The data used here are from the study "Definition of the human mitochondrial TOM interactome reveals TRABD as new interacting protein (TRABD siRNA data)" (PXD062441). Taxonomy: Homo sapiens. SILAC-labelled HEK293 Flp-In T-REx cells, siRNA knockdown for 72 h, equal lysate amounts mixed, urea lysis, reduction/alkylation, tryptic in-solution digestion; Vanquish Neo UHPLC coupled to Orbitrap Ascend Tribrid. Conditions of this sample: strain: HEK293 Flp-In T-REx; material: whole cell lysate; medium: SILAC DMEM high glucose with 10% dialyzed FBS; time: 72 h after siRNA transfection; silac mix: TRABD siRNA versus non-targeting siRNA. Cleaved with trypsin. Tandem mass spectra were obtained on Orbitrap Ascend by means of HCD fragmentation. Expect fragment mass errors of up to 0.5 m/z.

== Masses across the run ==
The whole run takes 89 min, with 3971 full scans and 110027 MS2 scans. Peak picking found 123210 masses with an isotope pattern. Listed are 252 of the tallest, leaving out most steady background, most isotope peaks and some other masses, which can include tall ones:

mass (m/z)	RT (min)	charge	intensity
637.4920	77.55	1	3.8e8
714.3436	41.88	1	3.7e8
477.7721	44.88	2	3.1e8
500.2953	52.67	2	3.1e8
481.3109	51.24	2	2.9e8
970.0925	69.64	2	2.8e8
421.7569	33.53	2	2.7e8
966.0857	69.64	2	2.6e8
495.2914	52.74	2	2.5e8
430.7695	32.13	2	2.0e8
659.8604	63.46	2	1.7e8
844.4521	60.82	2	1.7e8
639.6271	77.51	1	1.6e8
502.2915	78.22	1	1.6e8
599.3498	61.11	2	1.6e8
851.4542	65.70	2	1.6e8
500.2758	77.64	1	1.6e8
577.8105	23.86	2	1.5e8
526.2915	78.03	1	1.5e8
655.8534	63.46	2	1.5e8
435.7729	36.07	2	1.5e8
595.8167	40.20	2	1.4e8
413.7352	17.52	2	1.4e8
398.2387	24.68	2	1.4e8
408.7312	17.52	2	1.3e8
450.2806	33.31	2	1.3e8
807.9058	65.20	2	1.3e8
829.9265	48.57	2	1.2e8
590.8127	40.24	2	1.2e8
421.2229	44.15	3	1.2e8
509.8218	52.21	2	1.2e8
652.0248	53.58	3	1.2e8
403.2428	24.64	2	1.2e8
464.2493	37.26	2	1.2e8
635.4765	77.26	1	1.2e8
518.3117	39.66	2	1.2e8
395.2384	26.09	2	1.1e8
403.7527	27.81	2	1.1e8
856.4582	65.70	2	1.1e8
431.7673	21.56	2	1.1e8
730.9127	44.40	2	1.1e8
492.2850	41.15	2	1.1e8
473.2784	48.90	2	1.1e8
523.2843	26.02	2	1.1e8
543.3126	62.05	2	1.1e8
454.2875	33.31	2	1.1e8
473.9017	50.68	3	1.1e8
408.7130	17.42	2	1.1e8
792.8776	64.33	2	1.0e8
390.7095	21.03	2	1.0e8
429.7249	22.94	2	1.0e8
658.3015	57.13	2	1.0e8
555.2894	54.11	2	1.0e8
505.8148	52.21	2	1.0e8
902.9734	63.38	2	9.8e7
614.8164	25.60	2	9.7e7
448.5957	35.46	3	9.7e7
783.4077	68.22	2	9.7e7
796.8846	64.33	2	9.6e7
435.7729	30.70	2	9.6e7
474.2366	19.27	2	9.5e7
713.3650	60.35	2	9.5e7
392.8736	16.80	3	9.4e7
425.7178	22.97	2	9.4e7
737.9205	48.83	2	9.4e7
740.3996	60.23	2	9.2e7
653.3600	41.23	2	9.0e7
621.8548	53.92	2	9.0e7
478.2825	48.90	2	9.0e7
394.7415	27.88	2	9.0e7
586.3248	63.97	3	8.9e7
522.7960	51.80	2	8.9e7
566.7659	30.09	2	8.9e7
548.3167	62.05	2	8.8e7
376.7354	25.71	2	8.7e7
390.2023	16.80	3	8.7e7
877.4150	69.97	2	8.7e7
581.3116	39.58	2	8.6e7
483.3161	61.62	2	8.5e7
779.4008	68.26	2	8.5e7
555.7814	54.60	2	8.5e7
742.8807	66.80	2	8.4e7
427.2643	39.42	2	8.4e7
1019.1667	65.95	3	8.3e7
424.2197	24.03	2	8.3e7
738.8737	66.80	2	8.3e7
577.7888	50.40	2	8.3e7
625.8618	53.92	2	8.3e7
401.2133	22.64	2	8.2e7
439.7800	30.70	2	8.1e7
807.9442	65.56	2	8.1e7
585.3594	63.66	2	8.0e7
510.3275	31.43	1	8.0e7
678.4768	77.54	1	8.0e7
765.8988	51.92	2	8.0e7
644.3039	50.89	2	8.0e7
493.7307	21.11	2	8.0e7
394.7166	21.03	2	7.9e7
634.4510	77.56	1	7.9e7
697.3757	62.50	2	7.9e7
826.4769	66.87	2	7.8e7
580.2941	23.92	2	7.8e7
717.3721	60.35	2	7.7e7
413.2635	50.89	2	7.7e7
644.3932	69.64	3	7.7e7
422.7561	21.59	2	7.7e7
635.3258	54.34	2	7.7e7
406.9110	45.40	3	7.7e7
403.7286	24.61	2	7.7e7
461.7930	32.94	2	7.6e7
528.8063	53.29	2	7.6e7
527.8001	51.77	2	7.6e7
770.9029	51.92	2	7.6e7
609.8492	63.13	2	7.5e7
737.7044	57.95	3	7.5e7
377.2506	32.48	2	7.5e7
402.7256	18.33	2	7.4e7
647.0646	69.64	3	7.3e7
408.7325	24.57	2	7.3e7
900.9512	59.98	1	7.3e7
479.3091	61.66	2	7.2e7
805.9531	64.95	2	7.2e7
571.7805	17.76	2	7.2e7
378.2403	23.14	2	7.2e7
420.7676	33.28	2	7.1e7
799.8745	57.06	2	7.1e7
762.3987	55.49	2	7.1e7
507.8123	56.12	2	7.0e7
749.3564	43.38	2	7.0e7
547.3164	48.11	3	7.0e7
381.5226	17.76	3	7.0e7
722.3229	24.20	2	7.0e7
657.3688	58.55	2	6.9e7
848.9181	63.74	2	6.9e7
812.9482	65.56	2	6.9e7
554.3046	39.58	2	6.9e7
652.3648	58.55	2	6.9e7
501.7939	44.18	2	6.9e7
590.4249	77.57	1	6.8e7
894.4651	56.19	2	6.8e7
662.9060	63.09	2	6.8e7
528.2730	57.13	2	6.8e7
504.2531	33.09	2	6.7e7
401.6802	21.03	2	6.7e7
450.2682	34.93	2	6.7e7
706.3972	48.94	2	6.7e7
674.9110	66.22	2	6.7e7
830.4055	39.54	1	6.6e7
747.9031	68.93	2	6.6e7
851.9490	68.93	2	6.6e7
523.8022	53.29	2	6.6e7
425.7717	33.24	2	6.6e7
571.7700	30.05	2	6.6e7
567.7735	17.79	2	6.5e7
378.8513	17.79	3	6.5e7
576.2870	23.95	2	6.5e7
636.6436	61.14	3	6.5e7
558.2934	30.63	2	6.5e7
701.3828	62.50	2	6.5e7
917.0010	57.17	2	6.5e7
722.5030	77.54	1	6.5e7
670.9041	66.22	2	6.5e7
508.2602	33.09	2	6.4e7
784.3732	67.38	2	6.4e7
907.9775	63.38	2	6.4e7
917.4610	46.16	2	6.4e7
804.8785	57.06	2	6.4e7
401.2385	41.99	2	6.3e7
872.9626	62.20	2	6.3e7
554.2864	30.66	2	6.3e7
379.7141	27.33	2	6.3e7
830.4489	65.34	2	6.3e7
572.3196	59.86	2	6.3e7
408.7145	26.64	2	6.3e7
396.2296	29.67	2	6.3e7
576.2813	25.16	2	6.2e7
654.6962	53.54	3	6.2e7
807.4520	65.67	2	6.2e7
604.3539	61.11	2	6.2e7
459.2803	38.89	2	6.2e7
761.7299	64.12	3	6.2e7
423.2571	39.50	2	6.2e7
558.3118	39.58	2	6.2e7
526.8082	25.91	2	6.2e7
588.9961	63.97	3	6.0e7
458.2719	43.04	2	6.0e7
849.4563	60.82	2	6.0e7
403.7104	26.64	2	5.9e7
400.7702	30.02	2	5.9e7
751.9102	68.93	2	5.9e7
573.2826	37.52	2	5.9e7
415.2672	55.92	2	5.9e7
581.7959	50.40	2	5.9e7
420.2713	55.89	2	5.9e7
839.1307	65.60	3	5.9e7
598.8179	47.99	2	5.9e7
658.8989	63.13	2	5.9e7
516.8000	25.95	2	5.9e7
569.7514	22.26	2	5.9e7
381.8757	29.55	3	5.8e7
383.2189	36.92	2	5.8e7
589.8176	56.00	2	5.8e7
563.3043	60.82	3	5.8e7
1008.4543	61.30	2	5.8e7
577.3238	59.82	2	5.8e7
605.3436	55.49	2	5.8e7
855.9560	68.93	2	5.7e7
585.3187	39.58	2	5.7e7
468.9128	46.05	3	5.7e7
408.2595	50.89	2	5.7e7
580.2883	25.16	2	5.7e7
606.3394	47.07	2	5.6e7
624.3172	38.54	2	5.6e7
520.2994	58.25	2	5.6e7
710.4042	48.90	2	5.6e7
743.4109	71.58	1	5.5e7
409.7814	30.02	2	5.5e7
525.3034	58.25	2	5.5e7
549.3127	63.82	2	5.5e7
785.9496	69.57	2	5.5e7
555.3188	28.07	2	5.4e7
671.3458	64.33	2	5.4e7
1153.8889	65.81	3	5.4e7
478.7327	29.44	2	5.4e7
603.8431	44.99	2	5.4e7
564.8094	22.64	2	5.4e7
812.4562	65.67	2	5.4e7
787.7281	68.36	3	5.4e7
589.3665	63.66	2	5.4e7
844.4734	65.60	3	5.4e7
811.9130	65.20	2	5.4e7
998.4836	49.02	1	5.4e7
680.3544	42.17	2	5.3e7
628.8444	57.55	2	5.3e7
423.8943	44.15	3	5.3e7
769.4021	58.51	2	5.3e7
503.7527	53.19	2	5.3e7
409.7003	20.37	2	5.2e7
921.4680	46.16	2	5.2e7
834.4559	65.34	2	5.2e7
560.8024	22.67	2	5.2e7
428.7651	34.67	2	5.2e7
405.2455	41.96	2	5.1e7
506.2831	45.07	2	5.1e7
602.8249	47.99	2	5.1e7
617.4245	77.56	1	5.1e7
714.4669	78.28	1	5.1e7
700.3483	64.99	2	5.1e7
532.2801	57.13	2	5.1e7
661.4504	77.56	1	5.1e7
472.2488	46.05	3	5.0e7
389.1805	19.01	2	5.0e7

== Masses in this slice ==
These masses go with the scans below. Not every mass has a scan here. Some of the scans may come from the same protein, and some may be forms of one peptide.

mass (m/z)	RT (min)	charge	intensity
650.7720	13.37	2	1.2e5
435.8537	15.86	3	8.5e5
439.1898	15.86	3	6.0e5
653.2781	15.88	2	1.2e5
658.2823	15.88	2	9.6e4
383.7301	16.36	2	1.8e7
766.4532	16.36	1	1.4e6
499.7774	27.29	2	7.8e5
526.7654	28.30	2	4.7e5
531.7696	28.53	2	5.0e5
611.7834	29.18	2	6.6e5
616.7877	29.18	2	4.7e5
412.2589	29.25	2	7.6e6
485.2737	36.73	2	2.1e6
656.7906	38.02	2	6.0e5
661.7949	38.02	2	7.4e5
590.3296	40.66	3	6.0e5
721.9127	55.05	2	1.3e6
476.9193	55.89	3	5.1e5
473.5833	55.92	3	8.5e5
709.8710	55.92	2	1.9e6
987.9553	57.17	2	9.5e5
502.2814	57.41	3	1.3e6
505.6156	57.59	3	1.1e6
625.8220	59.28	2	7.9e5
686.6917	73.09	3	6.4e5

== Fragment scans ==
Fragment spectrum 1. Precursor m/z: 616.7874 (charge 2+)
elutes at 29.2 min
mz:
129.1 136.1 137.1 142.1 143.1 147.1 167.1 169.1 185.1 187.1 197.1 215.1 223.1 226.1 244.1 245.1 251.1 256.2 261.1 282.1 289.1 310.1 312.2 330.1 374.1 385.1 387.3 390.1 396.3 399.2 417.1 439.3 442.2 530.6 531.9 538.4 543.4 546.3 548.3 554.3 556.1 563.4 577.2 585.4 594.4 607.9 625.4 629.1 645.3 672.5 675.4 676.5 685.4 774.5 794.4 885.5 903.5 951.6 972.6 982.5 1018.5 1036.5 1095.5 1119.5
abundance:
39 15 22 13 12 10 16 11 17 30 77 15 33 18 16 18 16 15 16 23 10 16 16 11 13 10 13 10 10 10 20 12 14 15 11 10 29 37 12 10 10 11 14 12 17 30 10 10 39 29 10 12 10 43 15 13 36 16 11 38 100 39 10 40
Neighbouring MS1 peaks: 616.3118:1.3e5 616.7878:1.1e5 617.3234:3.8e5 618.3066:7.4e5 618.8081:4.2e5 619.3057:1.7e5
Match: LTDEEVEMTR[+10.0083], 99%
Assigned peaks: {"y8": 1018.5, "b2-18": 197.1, "y6": 774.5, "y9": 1119.5, "y5": 645.3, "y4": 546.3, "y7": 903.5, "a2": 187.1, "parent-18^2": 607.9, "y3": 417.1, "y1": 185.1, "b3-18": 312.2, "y1-18": 167.1, "b2": 215.1, "b3": 330.1, "y3-18": 399.2}

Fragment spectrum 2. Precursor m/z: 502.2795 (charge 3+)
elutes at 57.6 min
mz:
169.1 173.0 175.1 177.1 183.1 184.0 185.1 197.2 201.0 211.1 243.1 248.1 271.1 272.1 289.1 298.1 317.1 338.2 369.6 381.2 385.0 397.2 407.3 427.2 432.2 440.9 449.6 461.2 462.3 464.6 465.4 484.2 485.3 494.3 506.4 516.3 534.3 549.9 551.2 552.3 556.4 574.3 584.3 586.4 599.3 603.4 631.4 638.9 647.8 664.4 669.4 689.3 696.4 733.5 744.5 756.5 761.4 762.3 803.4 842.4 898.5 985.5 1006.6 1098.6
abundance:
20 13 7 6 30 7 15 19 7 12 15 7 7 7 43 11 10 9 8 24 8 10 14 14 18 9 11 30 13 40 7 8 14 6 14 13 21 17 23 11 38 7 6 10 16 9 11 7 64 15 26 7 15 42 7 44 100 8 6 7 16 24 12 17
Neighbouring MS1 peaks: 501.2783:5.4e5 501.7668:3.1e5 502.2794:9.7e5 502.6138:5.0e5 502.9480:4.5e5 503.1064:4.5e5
Match: LPPVLSHPIFDNR, 99%
Assigned peaks: {"y6": 761.4, "y11^2": 647.8, "y2": 289.1, "y12^3": 464.6, "a2": 183.1, "y8": 985.5, "y6^2": 381.2, "y4": 551.2, "y9": 1098.6, "y9^2": 549.9, "y7": 898.5, "y10^2": 599.3, "y12^2": 696.4, "y5": 664.4, "b4": 407.3, "b2": 211.1, "y4 iso1": 552.3, "y7-18^2": 440.9, "y6 iso1": 762.3, "y8-18^2": 484.2, "y2-17": 272.1, "y11-18^2": 638.9, "y2-18": 271.1, "y1": 175.1, "b7": 744.5}

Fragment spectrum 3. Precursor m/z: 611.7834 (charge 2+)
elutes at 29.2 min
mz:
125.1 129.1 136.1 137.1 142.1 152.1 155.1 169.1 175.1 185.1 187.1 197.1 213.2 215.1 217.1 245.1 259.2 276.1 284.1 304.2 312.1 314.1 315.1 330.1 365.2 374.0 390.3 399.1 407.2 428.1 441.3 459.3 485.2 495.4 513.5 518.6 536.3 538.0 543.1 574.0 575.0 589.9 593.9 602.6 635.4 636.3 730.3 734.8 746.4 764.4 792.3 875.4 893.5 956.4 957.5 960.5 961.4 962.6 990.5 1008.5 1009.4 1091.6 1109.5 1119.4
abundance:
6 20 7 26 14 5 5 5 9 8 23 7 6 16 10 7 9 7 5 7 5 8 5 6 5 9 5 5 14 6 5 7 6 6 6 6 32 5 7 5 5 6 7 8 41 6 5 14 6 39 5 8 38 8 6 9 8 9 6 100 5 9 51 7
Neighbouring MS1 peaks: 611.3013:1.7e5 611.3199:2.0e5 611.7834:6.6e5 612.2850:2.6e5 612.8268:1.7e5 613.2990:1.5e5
Compared with scan 1, this peptide measures about 10.01 Da lighter. The peaks in common include scan 1's b2 and b3. Moved by the same mass: that scan's y1 to 175.1, y3 to 407.2, y4 to 536.3, y5 to 635.4, y6 to 764.4.
Match: LTDEEVEMTR, 99%
Assigned peaks: {"y8": 1008.5, "y9": 1109.5, "y5": 635.4, "y6": 764.4, "y7": 893.5, "y4": 536.3, "a2": 187.1, "b2": 215.1, "y3": 407.2, "y2-17": 259.2, "y9-18": 1091.6, "y1": 175.1, "y7-18": 875.4, "parent-18^2": 602.6, "b4": 459.3, "y2": 276.1, "b2-18": 197.1, "y5 iso1": 636.3, "y8-18": 990.5, "b3": 330.1, "y6-18": 746.4, "y8 iso1": 1009.4, "y3-17": 390.3, "b4-18": 441.3}

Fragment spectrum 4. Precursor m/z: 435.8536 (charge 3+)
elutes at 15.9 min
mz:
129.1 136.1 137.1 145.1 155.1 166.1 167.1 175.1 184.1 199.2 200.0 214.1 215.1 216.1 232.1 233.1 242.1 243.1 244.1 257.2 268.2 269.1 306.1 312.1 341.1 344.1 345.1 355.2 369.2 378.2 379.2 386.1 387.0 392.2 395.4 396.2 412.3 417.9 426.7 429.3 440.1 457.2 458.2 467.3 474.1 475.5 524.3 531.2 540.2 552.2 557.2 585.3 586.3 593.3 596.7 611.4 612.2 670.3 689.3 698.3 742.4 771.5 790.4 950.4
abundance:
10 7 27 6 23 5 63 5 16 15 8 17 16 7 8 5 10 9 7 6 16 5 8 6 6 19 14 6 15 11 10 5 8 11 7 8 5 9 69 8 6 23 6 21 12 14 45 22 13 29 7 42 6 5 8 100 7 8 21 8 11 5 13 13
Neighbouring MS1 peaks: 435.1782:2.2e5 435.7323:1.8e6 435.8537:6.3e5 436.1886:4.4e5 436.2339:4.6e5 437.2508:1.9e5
Match: IIEC[+57.0215]THC[+57.0215]GC[+57.0215]R, 98%
Assigned peaks: {"y4": 552.2, "y5": 689.3, "a2": 199.2, "y8^2": 540.2, "y6": 790.4, "y7": 950.4, "y3": 392.2, "b6^2": 378.2, "y9^2": 596.7, "y1": 175.1}

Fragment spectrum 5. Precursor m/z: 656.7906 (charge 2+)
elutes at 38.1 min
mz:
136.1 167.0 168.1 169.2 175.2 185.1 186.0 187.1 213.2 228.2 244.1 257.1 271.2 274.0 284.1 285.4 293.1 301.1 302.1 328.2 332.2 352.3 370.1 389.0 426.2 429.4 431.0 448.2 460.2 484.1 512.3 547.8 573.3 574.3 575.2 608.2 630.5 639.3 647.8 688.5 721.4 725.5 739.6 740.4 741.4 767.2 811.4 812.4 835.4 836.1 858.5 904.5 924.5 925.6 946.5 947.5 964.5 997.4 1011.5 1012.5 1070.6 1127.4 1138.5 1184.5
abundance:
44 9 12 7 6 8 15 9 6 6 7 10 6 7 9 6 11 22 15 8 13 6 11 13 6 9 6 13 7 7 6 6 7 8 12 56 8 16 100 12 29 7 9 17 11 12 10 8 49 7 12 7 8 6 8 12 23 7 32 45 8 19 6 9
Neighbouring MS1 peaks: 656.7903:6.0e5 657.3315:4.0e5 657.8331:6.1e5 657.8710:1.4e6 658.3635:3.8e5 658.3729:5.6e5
Match: QGYENLC[+57.0215]C[+57.0215]LR, 99%
Assigned peaks: {"parent-18^2": 647.8, "y4": 608.2, "y6": 835.4, "Y immonium": 136.1, "y5": 721.4, "y7": 964.5, "y8": 1127.4, "b2": 186.0, "y3": 448.2, "b3-17": 332.2, "b2-18": 168.1, "b5-17": 575.2, "y9": 1184.5, "b5-18": 574.3, "y7-18": 946.5, "a8": 997.4, "b4-18": 460.2, "y1": 175.2, "b9": 1138.5, "y2-17": 271.2}

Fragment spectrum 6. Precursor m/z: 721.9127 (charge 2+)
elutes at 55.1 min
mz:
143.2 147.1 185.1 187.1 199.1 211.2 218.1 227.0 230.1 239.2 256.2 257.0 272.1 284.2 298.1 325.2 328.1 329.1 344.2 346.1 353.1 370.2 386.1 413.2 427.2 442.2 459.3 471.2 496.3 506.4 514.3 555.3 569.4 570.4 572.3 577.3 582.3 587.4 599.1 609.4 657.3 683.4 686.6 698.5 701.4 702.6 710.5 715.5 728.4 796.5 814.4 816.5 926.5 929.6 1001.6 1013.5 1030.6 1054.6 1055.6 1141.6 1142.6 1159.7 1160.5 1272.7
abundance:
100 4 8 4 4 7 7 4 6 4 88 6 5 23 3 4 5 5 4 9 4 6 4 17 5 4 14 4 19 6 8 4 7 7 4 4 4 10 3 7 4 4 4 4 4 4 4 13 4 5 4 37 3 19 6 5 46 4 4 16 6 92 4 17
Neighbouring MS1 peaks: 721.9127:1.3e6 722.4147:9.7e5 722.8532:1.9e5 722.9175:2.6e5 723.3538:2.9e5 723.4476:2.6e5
Match: [+57.0215]-IIETLTQQLQAK, 85%; other, 15%
Assigned peaks: {"a1": 143.2, "y10": 1159.7, "a2": 256.2, "y9": 1030.6, "y7": 816.5, "b2": 284.2, "b4-18": 496.3, "y8": 929.6, "b3": 413.2, "y11": 1272.7, "y10-18": 1141.6, "y4": 459.3, "y6": 715.5, "y5": 587.4, "y3": 346.1, "b4": 514.3, "y2": 218.1, "b5-18": 609.4, "y5-17": 570.4, "y5-18": 569.4, "y9-17": 1013.5, "y3-18": 328.1, "y6-17": 698.5, "y1": 147.1, "b6-18": 710.5, "b6": 728.4, "y10 iso1": 1160.5}

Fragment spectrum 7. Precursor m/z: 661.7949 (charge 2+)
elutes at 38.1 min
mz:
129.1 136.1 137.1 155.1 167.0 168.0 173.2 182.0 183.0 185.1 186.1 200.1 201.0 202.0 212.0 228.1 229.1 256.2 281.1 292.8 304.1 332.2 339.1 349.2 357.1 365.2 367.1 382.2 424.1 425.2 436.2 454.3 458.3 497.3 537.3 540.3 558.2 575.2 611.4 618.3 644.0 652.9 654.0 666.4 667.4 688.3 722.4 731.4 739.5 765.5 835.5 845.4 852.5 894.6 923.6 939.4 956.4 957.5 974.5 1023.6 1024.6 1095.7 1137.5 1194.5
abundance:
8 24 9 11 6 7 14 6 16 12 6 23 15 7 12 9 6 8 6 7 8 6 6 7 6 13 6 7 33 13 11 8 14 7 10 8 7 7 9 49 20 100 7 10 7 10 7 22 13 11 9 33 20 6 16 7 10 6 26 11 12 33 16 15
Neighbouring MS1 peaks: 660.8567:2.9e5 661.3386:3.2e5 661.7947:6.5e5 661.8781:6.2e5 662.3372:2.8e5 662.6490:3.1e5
Against scan 5, the neutral mass is about 10.01 Da heavier. The peaks in common include that scan's b2. Moved by the same mass: scan 5's y1 to 185.1, y3 to 458.3, y4 to 618.3, y5 to 731.4, y6 to 845.4.
Match: QGYENLC[+57.0215]C[+57.0215]LR[+10.0083], 99%
Assigned peaks: {"parent-18^2": 652.9, "y4": 618.3, "y6": 845.4, "y7": 974.5, "Y immonium": 136.1, "y5": 731.4, "y8": 1137.5, "y9": 1194.5, "y3": 458.3, "y1": 185.1, "y7-18": 956.4, "b6-17": 688.3, "b3": 349.2, "b2-18": 168.0, "b5-17": 575.2, "b3-17": 332.2, "b2": 186.1}

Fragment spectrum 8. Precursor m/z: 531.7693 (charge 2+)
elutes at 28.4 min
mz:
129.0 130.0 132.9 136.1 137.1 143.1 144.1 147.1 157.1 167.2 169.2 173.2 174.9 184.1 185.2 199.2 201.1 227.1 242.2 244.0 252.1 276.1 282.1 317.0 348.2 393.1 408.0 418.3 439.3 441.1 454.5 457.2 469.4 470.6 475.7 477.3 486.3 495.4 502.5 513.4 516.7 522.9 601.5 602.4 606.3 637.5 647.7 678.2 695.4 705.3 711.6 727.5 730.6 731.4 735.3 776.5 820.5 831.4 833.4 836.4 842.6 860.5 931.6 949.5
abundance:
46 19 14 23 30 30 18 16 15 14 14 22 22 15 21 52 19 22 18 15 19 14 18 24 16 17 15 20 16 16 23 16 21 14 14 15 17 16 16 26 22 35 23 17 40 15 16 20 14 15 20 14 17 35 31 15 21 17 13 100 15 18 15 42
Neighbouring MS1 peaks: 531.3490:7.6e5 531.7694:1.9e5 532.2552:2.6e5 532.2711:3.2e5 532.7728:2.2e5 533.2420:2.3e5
Match: LLTEEEYR[+10.0083], 99%
Assigned peaks: {"y6": 836.4, "a2": 199.2, "y7": 949.5, "y4": 606.3, "parent-18^2": 522.9, "y5": 735.3, "Y immonium": 136.1, "b2": 227.1, "y1": 185.2, "b4": 457.2, "b4-18": 439.3, "y2": 348.2, "y3": 477.3, "y1-18": 167.2}

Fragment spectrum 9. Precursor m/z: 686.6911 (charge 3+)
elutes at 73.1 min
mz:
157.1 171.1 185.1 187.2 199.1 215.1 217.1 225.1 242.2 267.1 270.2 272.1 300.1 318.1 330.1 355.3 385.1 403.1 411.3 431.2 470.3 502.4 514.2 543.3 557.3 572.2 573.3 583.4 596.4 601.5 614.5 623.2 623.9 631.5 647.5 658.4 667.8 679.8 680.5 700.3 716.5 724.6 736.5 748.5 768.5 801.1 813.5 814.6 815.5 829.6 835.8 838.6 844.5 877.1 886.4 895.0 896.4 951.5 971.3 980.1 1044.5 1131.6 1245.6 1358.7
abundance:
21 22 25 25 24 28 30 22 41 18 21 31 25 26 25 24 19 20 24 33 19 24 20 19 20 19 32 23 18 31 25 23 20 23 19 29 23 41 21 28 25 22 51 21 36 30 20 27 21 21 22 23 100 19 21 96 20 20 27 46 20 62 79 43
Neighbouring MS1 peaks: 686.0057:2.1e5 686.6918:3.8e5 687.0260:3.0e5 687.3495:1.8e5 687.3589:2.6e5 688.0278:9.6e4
Match: VGLTSEILNSFEHEFLSK[+8.0142], 99%
Assigned peaks: {"y14^2": 844.5, "y15^2": 895.0, "y10": 1245.6, "y9": 1131.6, "y12^2": 736.5, "y17^2": 980.1, "y11": 1358.7, "y2": 242.2, "y11^2": 679.8, "y6": 768.5, "y13^2": 801.1, "b7": 700.3, "y4": 502.4, "y3": 355.3, "y5": 631.5, "y10^2": 623.2, "b3": 270.2, "b2": 157.1, "y8": 1044.5, "y16^2": 951.5, "b8": 813.5}

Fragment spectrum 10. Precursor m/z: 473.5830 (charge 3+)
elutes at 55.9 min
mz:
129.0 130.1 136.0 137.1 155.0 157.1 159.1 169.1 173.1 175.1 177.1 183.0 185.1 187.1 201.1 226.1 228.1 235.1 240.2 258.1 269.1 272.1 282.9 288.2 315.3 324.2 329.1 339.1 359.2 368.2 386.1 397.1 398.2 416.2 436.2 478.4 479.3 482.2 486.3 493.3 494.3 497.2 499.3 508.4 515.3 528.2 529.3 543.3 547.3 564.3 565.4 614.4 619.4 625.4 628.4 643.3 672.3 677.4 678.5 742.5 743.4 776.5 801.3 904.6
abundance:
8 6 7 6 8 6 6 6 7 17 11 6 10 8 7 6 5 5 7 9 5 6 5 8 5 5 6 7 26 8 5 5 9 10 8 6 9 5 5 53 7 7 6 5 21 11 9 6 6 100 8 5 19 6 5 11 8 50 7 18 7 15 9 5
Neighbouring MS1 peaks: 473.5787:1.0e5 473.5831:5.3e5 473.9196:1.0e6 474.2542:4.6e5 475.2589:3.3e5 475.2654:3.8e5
Match: GAVSAEQVIAGFNR, 99%
Assigned peaks: {"y5": 564.3, "y4": 493.3, "y6": 677.4, "b6": 515.3, "b8": 742.5, "y1": 175.1, "y7": 776.5, "b7": 643.3, "y5 iso1": 565.4, "b2": 129.0, "b5-18": 368.2, "y3": 436.2, "b6-18": 497.2, "y4 iso1": 494.3, "b8 iso1": 743.4, "y6 iso1": 678.5, "y5-17": 547.3, "y8": 904.6, "b5": 386.1, "b3": 228.1, "b4": 315.3}

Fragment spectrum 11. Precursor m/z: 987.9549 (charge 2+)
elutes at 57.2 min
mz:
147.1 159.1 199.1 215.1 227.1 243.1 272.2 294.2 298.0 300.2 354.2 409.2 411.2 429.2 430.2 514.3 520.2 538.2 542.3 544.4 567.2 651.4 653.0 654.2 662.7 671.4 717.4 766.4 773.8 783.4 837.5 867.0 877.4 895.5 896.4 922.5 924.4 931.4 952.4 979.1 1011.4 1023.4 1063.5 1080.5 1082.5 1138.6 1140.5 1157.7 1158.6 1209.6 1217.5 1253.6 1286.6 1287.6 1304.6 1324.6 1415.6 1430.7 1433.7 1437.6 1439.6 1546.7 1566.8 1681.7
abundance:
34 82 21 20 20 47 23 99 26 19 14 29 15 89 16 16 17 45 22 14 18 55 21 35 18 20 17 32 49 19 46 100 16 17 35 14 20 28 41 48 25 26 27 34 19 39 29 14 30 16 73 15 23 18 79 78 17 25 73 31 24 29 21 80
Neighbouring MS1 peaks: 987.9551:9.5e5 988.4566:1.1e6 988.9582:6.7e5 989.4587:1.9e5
Match: IEWLESHQDADIEDFK, 99%
Assigned peaks: {"y14^2": 867.0, "y2": 294.2, "b3": 429.2, "W immonium": 159.1, "b14": 1681.7, "y11": 1304.6, "b11": 1324.6, "y10": 1217.5, "y12": 1433.7, "y5": 651.4, "y13^2": 773.8, "parent-18^2": 979.1, "b2": 243.1, "y7": 837.5, "y4": 538.2, "y8": 952.4, "b9": 1138.6, "y9": 1080.5, "y1": 147.1, "y6": 766.4, "b12": 1437.6, "y13": 1546.7, "y3": 409.2, "y15^2": 931.4, "y9-17": 1063.5, "b8": 1023.4, "y11-18": 1286.6, "b4": 542.3, "y11^2": 653.0, "b13": 1566.8, "b5": 671.4, "a2": 215.1, "b7": 895.5, "y4-18": 520.2, "y12-18": 1415.6, "y12^2": 717.4, "b3 iso1": 430.2, "b10": 1209.6, "a4": 514.3, "b7-18": 877.4, "b3-18": 411.2, "y15-18^2": 922.5}

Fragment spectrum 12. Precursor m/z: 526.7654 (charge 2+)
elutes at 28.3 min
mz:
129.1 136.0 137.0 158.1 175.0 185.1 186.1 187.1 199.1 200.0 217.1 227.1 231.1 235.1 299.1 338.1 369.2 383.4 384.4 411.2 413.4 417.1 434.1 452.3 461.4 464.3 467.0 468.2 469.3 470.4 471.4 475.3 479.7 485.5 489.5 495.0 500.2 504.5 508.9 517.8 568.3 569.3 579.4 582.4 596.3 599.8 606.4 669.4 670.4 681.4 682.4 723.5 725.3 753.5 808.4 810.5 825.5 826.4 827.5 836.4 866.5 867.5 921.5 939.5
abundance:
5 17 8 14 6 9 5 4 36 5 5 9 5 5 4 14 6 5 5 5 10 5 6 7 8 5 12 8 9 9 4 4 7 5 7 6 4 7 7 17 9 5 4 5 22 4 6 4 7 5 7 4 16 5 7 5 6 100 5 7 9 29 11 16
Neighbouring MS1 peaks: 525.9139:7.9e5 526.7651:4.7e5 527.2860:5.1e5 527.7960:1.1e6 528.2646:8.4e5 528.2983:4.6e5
Against scan 8, this peptide measures about 10.01 Da lighter. The peaks in common include that scan's b2. Shifted by that mass: scan 8's y1 to 175.0, y2 to 338.1, y3 to 467.0, y4 to 596.3, y5 to 725.3.
Match: LLTEEEYR, 99%
Assigned peaks: {"y6": 826.4, "a2": 199.1, "y4": 596.3, "Y immonium": 136.0, "parent-18^2": 517.8, "y7": 939.5, "y5": 725.3, "y1-17": 158.1, "y2": 338.1, "y3": 467.0, "y7-18": 921.5, "b5-18": 568.3, "b2": 227.1, "y6-18": 808.4, "y1": 175.0, "y6 iso1": 827.5}

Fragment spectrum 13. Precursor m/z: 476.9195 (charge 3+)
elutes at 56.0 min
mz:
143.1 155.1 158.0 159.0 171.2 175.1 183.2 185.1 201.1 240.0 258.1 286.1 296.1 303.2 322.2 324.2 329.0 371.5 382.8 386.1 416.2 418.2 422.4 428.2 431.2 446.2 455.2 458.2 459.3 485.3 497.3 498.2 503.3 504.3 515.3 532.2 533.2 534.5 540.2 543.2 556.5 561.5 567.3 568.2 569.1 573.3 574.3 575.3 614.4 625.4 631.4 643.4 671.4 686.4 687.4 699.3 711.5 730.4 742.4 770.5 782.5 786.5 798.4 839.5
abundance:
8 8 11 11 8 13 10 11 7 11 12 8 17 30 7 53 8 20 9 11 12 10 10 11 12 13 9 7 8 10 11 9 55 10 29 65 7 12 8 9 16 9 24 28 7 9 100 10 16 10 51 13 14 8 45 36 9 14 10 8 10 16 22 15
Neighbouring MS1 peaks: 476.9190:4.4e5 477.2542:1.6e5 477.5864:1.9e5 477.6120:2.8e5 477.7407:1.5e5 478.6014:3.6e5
Compared with scan 10, this peptide measures about 10.01 Da heavier. Shared peaks include that scan's b5, b6, b7 and b8. Shifted by that mass: scan 10's y1 to 185.1, y3 to 446.2, y4 to 503.3, y5 to 574.3, y6 to 687.4.
Match: GAVSAEQVIAGFNR[+10.0083], 99%
Assigned peaks: {"y5": 574.3, "y4": 503.3, "y6": 687.4, "b6": 515.3, "y7": 786.5, "b7": 643.4, "y3": 446.2, "b6-18": 497.3, "b5": 386.1, "y1": 185.1, "b9^2 or y3-18": 428.2, "y4-18": 485.3, "y4 iso1": 504.3, "b8": 742.4, "y5 iso1": 575.3, "y13^2": 686.4, "y8^2": 458.2, "b7^2": 322.2}

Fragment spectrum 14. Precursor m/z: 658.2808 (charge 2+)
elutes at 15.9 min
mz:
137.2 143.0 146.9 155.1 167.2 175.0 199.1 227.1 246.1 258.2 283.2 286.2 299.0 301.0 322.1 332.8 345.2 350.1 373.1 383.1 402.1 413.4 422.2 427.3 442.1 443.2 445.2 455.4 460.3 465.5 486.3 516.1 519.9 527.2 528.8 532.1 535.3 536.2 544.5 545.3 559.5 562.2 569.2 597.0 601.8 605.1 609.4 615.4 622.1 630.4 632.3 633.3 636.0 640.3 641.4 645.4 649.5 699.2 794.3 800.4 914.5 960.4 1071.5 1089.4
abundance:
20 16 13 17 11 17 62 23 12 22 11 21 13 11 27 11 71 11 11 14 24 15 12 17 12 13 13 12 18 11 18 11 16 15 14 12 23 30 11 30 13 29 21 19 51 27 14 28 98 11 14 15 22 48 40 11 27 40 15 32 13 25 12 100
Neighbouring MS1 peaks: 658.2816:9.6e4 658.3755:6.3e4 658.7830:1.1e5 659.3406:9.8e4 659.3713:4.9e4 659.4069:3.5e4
Compared with scan 4, this peptide measures about 10.01 Da heavier. Shifted by that mass: that scan's y3 to 402.1, y4 to 562.2, y5 to 699.2, y6 to 800.4, y7 to 960.4.
Match: IIEC[+57.0215]THC[+57.0215]GC[+57.0215]R[+10.0083], 99%
Assigned peaks: {"y8": 1089.4, "y2": 345.2, "a2": 199.1, "y9^2": 601.8, "y5": 699.2, "y6": 800.4, "y8^2 or y4-17": 545.3, "y4": 562.2, "parent-18^2": 649.5, "y7": 960.4, "y3": 402.1, "b2": 227.1, "b7": 914.5, "y5^2": 350.1, "y1-18": 167.2, "b4": 516.1}

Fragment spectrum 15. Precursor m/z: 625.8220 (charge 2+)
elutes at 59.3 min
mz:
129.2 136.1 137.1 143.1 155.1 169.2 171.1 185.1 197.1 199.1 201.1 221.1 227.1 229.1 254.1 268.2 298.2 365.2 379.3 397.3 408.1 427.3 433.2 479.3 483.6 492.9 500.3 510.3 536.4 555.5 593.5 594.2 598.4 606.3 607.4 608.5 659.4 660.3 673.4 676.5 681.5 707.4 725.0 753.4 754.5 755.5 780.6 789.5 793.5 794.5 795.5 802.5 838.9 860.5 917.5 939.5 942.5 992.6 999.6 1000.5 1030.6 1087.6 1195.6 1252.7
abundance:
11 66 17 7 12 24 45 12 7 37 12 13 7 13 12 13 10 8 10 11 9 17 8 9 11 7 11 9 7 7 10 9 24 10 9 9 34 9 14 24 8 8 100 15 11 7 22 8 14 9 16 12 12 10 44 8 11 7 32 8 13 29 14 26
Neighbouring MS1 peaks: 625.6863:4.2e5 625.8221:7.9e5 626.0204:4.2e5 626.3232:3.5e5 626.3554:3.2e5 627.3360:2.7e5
Match: YGIDEYLELK[+8.0142], 99%
Assigned peaks: {"y7": 917.5, "y9": 1087.6, "y5": 673.4, "y2": 268.2, "b2": 221.1, "y8": 1030.6, "y6": 802.5, "y1": 155.1, "y3": 397.3, "y3-18": 379.3, "y4": 510.3}

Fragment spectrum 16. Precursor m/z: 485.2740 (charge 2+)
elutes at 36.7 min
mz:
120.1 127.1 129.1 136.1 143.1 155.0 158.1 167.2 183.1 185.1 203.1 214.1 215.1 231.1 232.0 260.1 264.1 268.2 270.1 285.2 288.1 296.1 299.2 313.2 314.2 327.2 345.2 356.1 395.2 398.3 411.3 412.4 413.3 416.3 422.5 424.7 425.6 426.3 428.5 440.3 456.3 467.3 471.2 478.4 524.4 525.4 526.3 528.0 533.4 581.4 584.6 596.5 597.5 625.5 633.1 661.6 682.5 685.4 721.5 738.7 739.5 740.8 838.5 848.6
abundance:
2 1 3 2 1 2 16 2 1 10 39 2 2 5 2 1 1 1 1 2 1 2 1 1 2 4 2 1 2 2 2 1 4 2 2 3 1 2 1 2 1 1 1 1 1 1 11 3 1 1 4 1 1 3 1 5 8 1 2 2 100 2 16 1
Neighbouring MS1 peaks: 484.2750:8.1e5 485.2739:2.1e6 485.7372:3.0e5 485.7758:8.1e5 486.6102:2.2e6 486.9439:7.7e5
Match: MVGGVLVER[+10.0083], 99%
Assigned peaks: {"y7": 739.5, "a2": 203.1, "y8": 838.5, "y4": 526.3, "y1": 185.1, "y6": 682.5, "b2": 231.1, "y3": 413.3, "b4-18": 327.2, "y5": 625.5, "y7-18": 721.5, "b5-18": 426.3, "y2": 314.2, "y2-18": 296.1, "b2-17": 214.1}

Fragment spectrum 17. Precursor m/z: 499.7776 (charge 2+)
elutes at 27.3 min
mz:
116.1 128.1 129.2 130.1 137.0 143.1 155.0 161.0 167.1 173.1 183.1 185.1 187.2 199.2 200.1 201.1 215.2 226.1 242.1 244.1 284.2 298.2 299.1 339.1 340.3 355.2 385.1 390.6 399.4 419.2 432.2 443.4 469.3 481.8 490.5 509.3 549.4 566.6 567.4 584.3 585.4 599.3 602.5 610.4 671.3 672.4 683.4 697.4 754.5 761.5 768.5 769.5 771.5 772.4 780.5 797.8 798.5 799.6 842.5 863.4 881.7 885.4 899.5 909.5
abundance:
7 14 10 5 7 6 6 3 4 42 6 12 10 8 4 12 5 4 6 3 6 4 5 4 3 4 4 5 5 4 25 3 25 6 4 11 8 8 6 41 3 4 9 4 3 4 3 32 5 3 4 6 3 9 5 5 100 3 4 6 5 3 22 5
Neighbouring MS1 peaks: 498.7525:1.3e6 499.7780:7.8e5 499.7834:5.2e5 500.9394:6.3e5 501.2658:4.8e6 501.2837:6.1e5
Match: VTTLDNGLR[+10.0083], 99%
Assigned peaks: {"y7": 798.5, "a2": 173.1, "y5": 584.3, "y6": 697.4, "y4": 469.3, "y8": 899.5, "y1": 185.1, "b2": 201.1, "b2-18": 183.1, "b3-18": 284.2, "y5-17": 567.4, "y7-18": 780.5, "y1-18": 167.1, "y3": 355.2, "y2": 298.2, "b7-18": 683.4, "y5 iso1": 585.4, "y7 iso1": 799.6}

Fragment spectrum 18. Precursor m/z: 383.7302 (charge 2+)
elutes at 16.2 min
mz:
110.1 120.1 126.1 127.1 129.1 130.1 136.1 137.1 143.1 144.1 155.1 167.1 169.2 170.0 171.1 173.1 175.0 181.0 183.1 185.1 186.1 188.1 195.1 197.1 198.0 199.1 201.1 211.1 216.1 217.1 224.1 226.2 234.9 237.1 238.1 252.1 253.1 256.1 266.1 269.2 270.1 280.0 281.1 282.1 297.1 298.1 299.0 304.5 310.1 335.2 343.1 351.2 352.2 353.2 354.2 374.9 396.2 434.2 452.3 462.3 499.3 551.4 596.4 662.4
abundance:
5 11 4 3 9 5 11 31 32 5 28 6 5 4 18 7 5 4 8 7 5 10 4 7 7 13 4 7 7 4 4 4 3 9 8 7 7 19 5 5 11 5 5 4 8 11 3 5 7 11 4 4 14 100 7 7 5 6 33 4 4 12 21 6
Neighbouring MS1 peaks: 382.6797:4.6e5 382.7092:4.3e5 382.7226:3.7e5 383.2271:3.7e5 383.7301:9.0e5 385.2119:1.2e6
Match: NTVVPTK[+8.0142], 99%
Assigned peaks: {"y3": 353.2, "y4": 452.3, "y1-18": 137.1, "y1": 155.1, "y2": 256.1, "b2-17": 199.1, "y5": 551.4, "y3-18": 335.2, "b3-17": 298.1, "a2": 188.1, "b3-18": 297.1, "y3 iso1": 354.2, "b2": 216.1, "y4-18": 434.2, "b4-18": 396.2}

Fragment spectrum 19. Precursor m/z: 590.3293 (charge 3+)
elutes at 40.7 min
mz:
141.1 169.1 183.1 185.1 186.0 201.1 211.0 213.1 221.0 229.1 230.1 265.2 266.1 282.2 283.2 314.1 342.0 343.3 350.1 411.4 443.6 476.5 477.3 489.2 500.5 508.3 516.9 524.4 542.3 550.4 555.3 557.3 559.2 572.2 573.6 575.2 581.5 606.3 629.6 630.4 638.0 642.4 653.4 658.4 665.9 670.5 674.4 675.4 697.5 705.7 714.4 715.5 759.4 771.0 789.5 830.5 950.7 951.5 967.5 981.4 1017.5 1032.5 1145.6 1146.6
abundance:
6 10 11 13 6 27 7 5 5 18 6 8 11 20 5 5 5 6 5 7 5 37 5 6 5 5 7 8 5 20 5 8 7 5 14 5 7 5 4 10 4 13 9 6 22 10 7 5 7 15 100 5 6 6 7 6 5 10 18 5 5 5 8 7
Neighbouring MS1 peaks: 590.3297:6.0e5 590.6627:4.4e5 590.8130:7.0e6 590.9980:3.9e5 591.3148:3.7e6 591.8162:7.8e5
Match: EVLPALENNK[+8.0142]EQIQK[+8.0142], 99%
Assigned peaks: {"y12^2": 714.4, "y12^3": 476.5, "a2": 201.1, "y11^2": 665.9, "b2": 229.1, "y9^2": 573.6, "y2-17": 266.1, "y10^2": 630.4, "y5": 653.4, "y2-18": 265.2, "y4": 524.4, "y6": 789.5, "y13^2": 771.0, "a3": 314.1, "y8": 1017.5}

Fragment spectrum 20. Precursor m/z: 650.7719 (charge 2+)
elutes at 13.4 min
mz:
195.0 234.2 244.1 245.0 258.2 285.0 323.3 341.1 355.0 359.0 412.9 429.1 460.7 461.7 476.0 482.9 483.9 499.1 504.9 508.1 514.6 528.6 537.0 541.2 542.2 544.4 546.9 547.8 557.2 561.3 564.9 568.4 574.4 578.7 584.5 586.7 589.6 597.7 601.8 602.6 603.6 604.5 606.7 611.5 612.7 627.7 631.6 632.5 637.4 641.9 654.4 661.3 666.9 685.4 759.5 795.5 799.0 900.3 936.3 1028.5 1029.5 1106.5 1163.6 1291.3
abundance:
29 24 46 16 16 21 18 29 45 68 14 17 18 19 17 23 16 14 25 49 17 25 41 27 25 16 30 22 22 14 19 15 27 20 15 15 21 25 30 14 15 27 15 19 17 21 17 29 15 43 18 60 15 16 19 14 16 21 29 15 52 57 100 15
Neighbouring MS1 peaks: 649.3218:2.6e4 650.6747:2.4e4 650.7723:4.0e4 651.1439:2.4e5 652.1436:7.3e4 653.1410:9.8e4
Match: HGGIC[+57.0215]DC[+57.0215]QTSR[+10.0083], 98%
Assigned peaks: {"y10": 1163.6, "y5": 661.3, "y9": 1106.5, "b9": 1029.5, "parent-18^2": 641.9, "y7": 936.3, "b2": 195.0, "b3-18": 234.2}

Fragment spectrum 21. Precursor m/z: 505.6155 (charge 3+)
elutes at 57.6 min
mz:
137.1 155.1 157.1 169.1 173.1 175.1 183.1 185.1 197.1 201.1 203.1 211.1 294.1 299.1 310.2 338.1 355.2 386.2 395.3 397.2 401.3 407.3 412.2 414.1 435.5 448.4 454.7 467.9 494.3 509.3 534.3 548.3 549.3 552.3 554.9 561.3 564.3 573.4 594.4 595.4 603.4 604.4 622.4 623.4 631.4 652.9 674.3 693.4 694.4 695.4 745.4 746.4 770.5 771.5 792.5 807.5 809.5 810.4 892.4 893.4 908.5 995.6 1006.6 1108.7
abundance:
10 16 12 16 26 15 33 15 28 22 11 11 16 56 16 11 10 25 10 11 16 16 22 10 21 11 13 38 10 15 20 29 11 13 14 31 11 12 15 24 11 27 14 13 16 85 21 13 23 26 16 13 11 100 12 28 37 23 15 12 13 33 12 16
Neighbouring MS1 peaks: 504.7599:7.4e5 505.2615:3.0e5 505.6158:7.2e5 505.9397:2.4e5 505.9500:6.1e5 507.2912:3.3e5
Against scan 2, the neutral mass is about 10.01 Da heavier. Shared peaks include scan 2's b2 and b4. Moved by the same mass: scan 2's y1 to 185.1, y2 to 299.1, y4 to 561.3, y5 to 674.3, y6 to 771.5.
Match: LPPVLSHPIFDNR[+10.0083], 99%
Assigned peaks: {"y6": 771.5, "y11^2": 652.9, "y2": 299.1, "y12^3": 467.9, "y8": 995.6, "a2": 183.1, "y4": 561.3, "y10^2": 604.4, "y6^2": 386.2, "b8-18^2": 412.2, "y5": 674.3, "b4": 407.3, "y9": 1108.7, "y1": 185.1, "y9^2": 554.9, "y7": 908.5, "y7^2": 454.7, "b2": 211.1, "y3": 414.1}

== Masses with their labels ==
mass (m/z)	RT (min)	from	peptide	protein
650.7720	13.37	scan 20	HGGIC[+57.0215]DC[+57.0215]QTSR[+10.0083]	PMPCA
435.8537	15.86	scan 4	IIEC[+57.0215]THC[+57.0215]GC[+57.0215]R	BUD31
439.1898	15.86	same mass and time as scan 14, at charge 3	IIEC[+57.0215]THC[+57.0215]GC[+57.0215]R[+10.0083]	BUD31
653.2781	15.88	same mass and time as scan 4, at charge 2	IIEC[+57.0215]THC[+57.0215]GC[+57.0215]R	BUD31
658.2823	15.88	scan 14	IIEC[+57.0215]THC[+57.0215]GC[+57.0215]R[+10.0083]	BUD31
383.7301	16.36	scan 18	NTVVPTK[+8.0142]	HSPA5
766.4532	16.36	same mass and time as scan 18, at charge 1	NTVVPTK[+8.0142]	HSPA5
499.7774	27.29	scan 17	VTTLDNGLR[+10.0083]	PMPCA
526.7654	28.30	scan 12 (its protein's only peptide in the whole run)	LLTEEEYR	NEMP1 (rests on one peptide)
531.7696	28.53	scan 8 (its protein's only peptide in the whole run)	LLTEEEYR[+10.0083]	NEMP1 (rests on one peptide)
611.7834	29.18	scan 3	LTDEEVEMTR	PMPCA
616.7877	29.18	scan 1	LTDEEVEMTR[+10.0083]	PMPCA
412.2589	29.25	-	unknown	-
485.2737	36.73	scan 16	MVGGVLVER[+10.0083]	PFDN2
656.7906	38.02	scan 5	QGYENLC[+57.0215]C[+57.0215]LR	BUD31
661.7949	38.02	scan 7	QGYENLC[+57.0215]C[+57.0215]LR[+10.0083]	BUD31
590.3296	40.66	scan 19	EVLPALENNK[+8.0142]EQIQK[+8.0142]	PFDN2
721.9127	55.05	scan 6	[+57.0215]-IIETLTQQLQAK	PFDN2
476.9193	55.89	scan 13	GAVSAEQVIAGFNR[+10.0083]	PFDN2
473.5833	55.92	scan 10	GAVSAEQVIAGFNR	PFDN2
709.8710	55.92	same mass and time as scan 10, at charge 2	GAVSAEQVIAGFNR	PFDN2
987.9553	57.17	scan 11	IEWLESHQDADIEDFK	HSPA5
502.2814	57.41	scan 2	LPPVLSHPIFDNR	RELA
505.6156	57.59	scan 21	LPPVLSHPIFDNR[+10.0083]	RELA
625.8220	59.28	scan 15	YGIDEYLELK[+8.0142]	ALDH5A1
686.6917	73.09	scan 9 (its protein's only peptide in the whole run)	VGLTSEILNSFEHEFLSK[+8.0142]	POLA2 (rests on one peptide)

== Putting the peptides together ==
- Scans 1, 3, 17 and 20: 3 peptides of Mitochondrial-processing peptidase subunit alpha (PMPCA, Q10713). These scans cover residues 69-77, 136-146 and 176-185 of its 525 residues.
- Scans 4, 5, 7 and 14: 2 peptides of Protein BUD31 homolog (BUD31, P41223). These scans cover residues 95-104 and 131-140 of its 144 residues.
- Scans 6, 10, 13, 16 and 19: 4 peptides of Prefoldin subunit 2 (PFDN2, Q9UHV9). These scans cover residues 19-32, 73-81 and 85-111 of its 154 residues.
- Scans 11 and 18: 2 peptides of Endoplasmic reticulum chaperone BiP (HSPA5, P11021). These scans cover residues 440-446 and 602-617 of its 654 residues.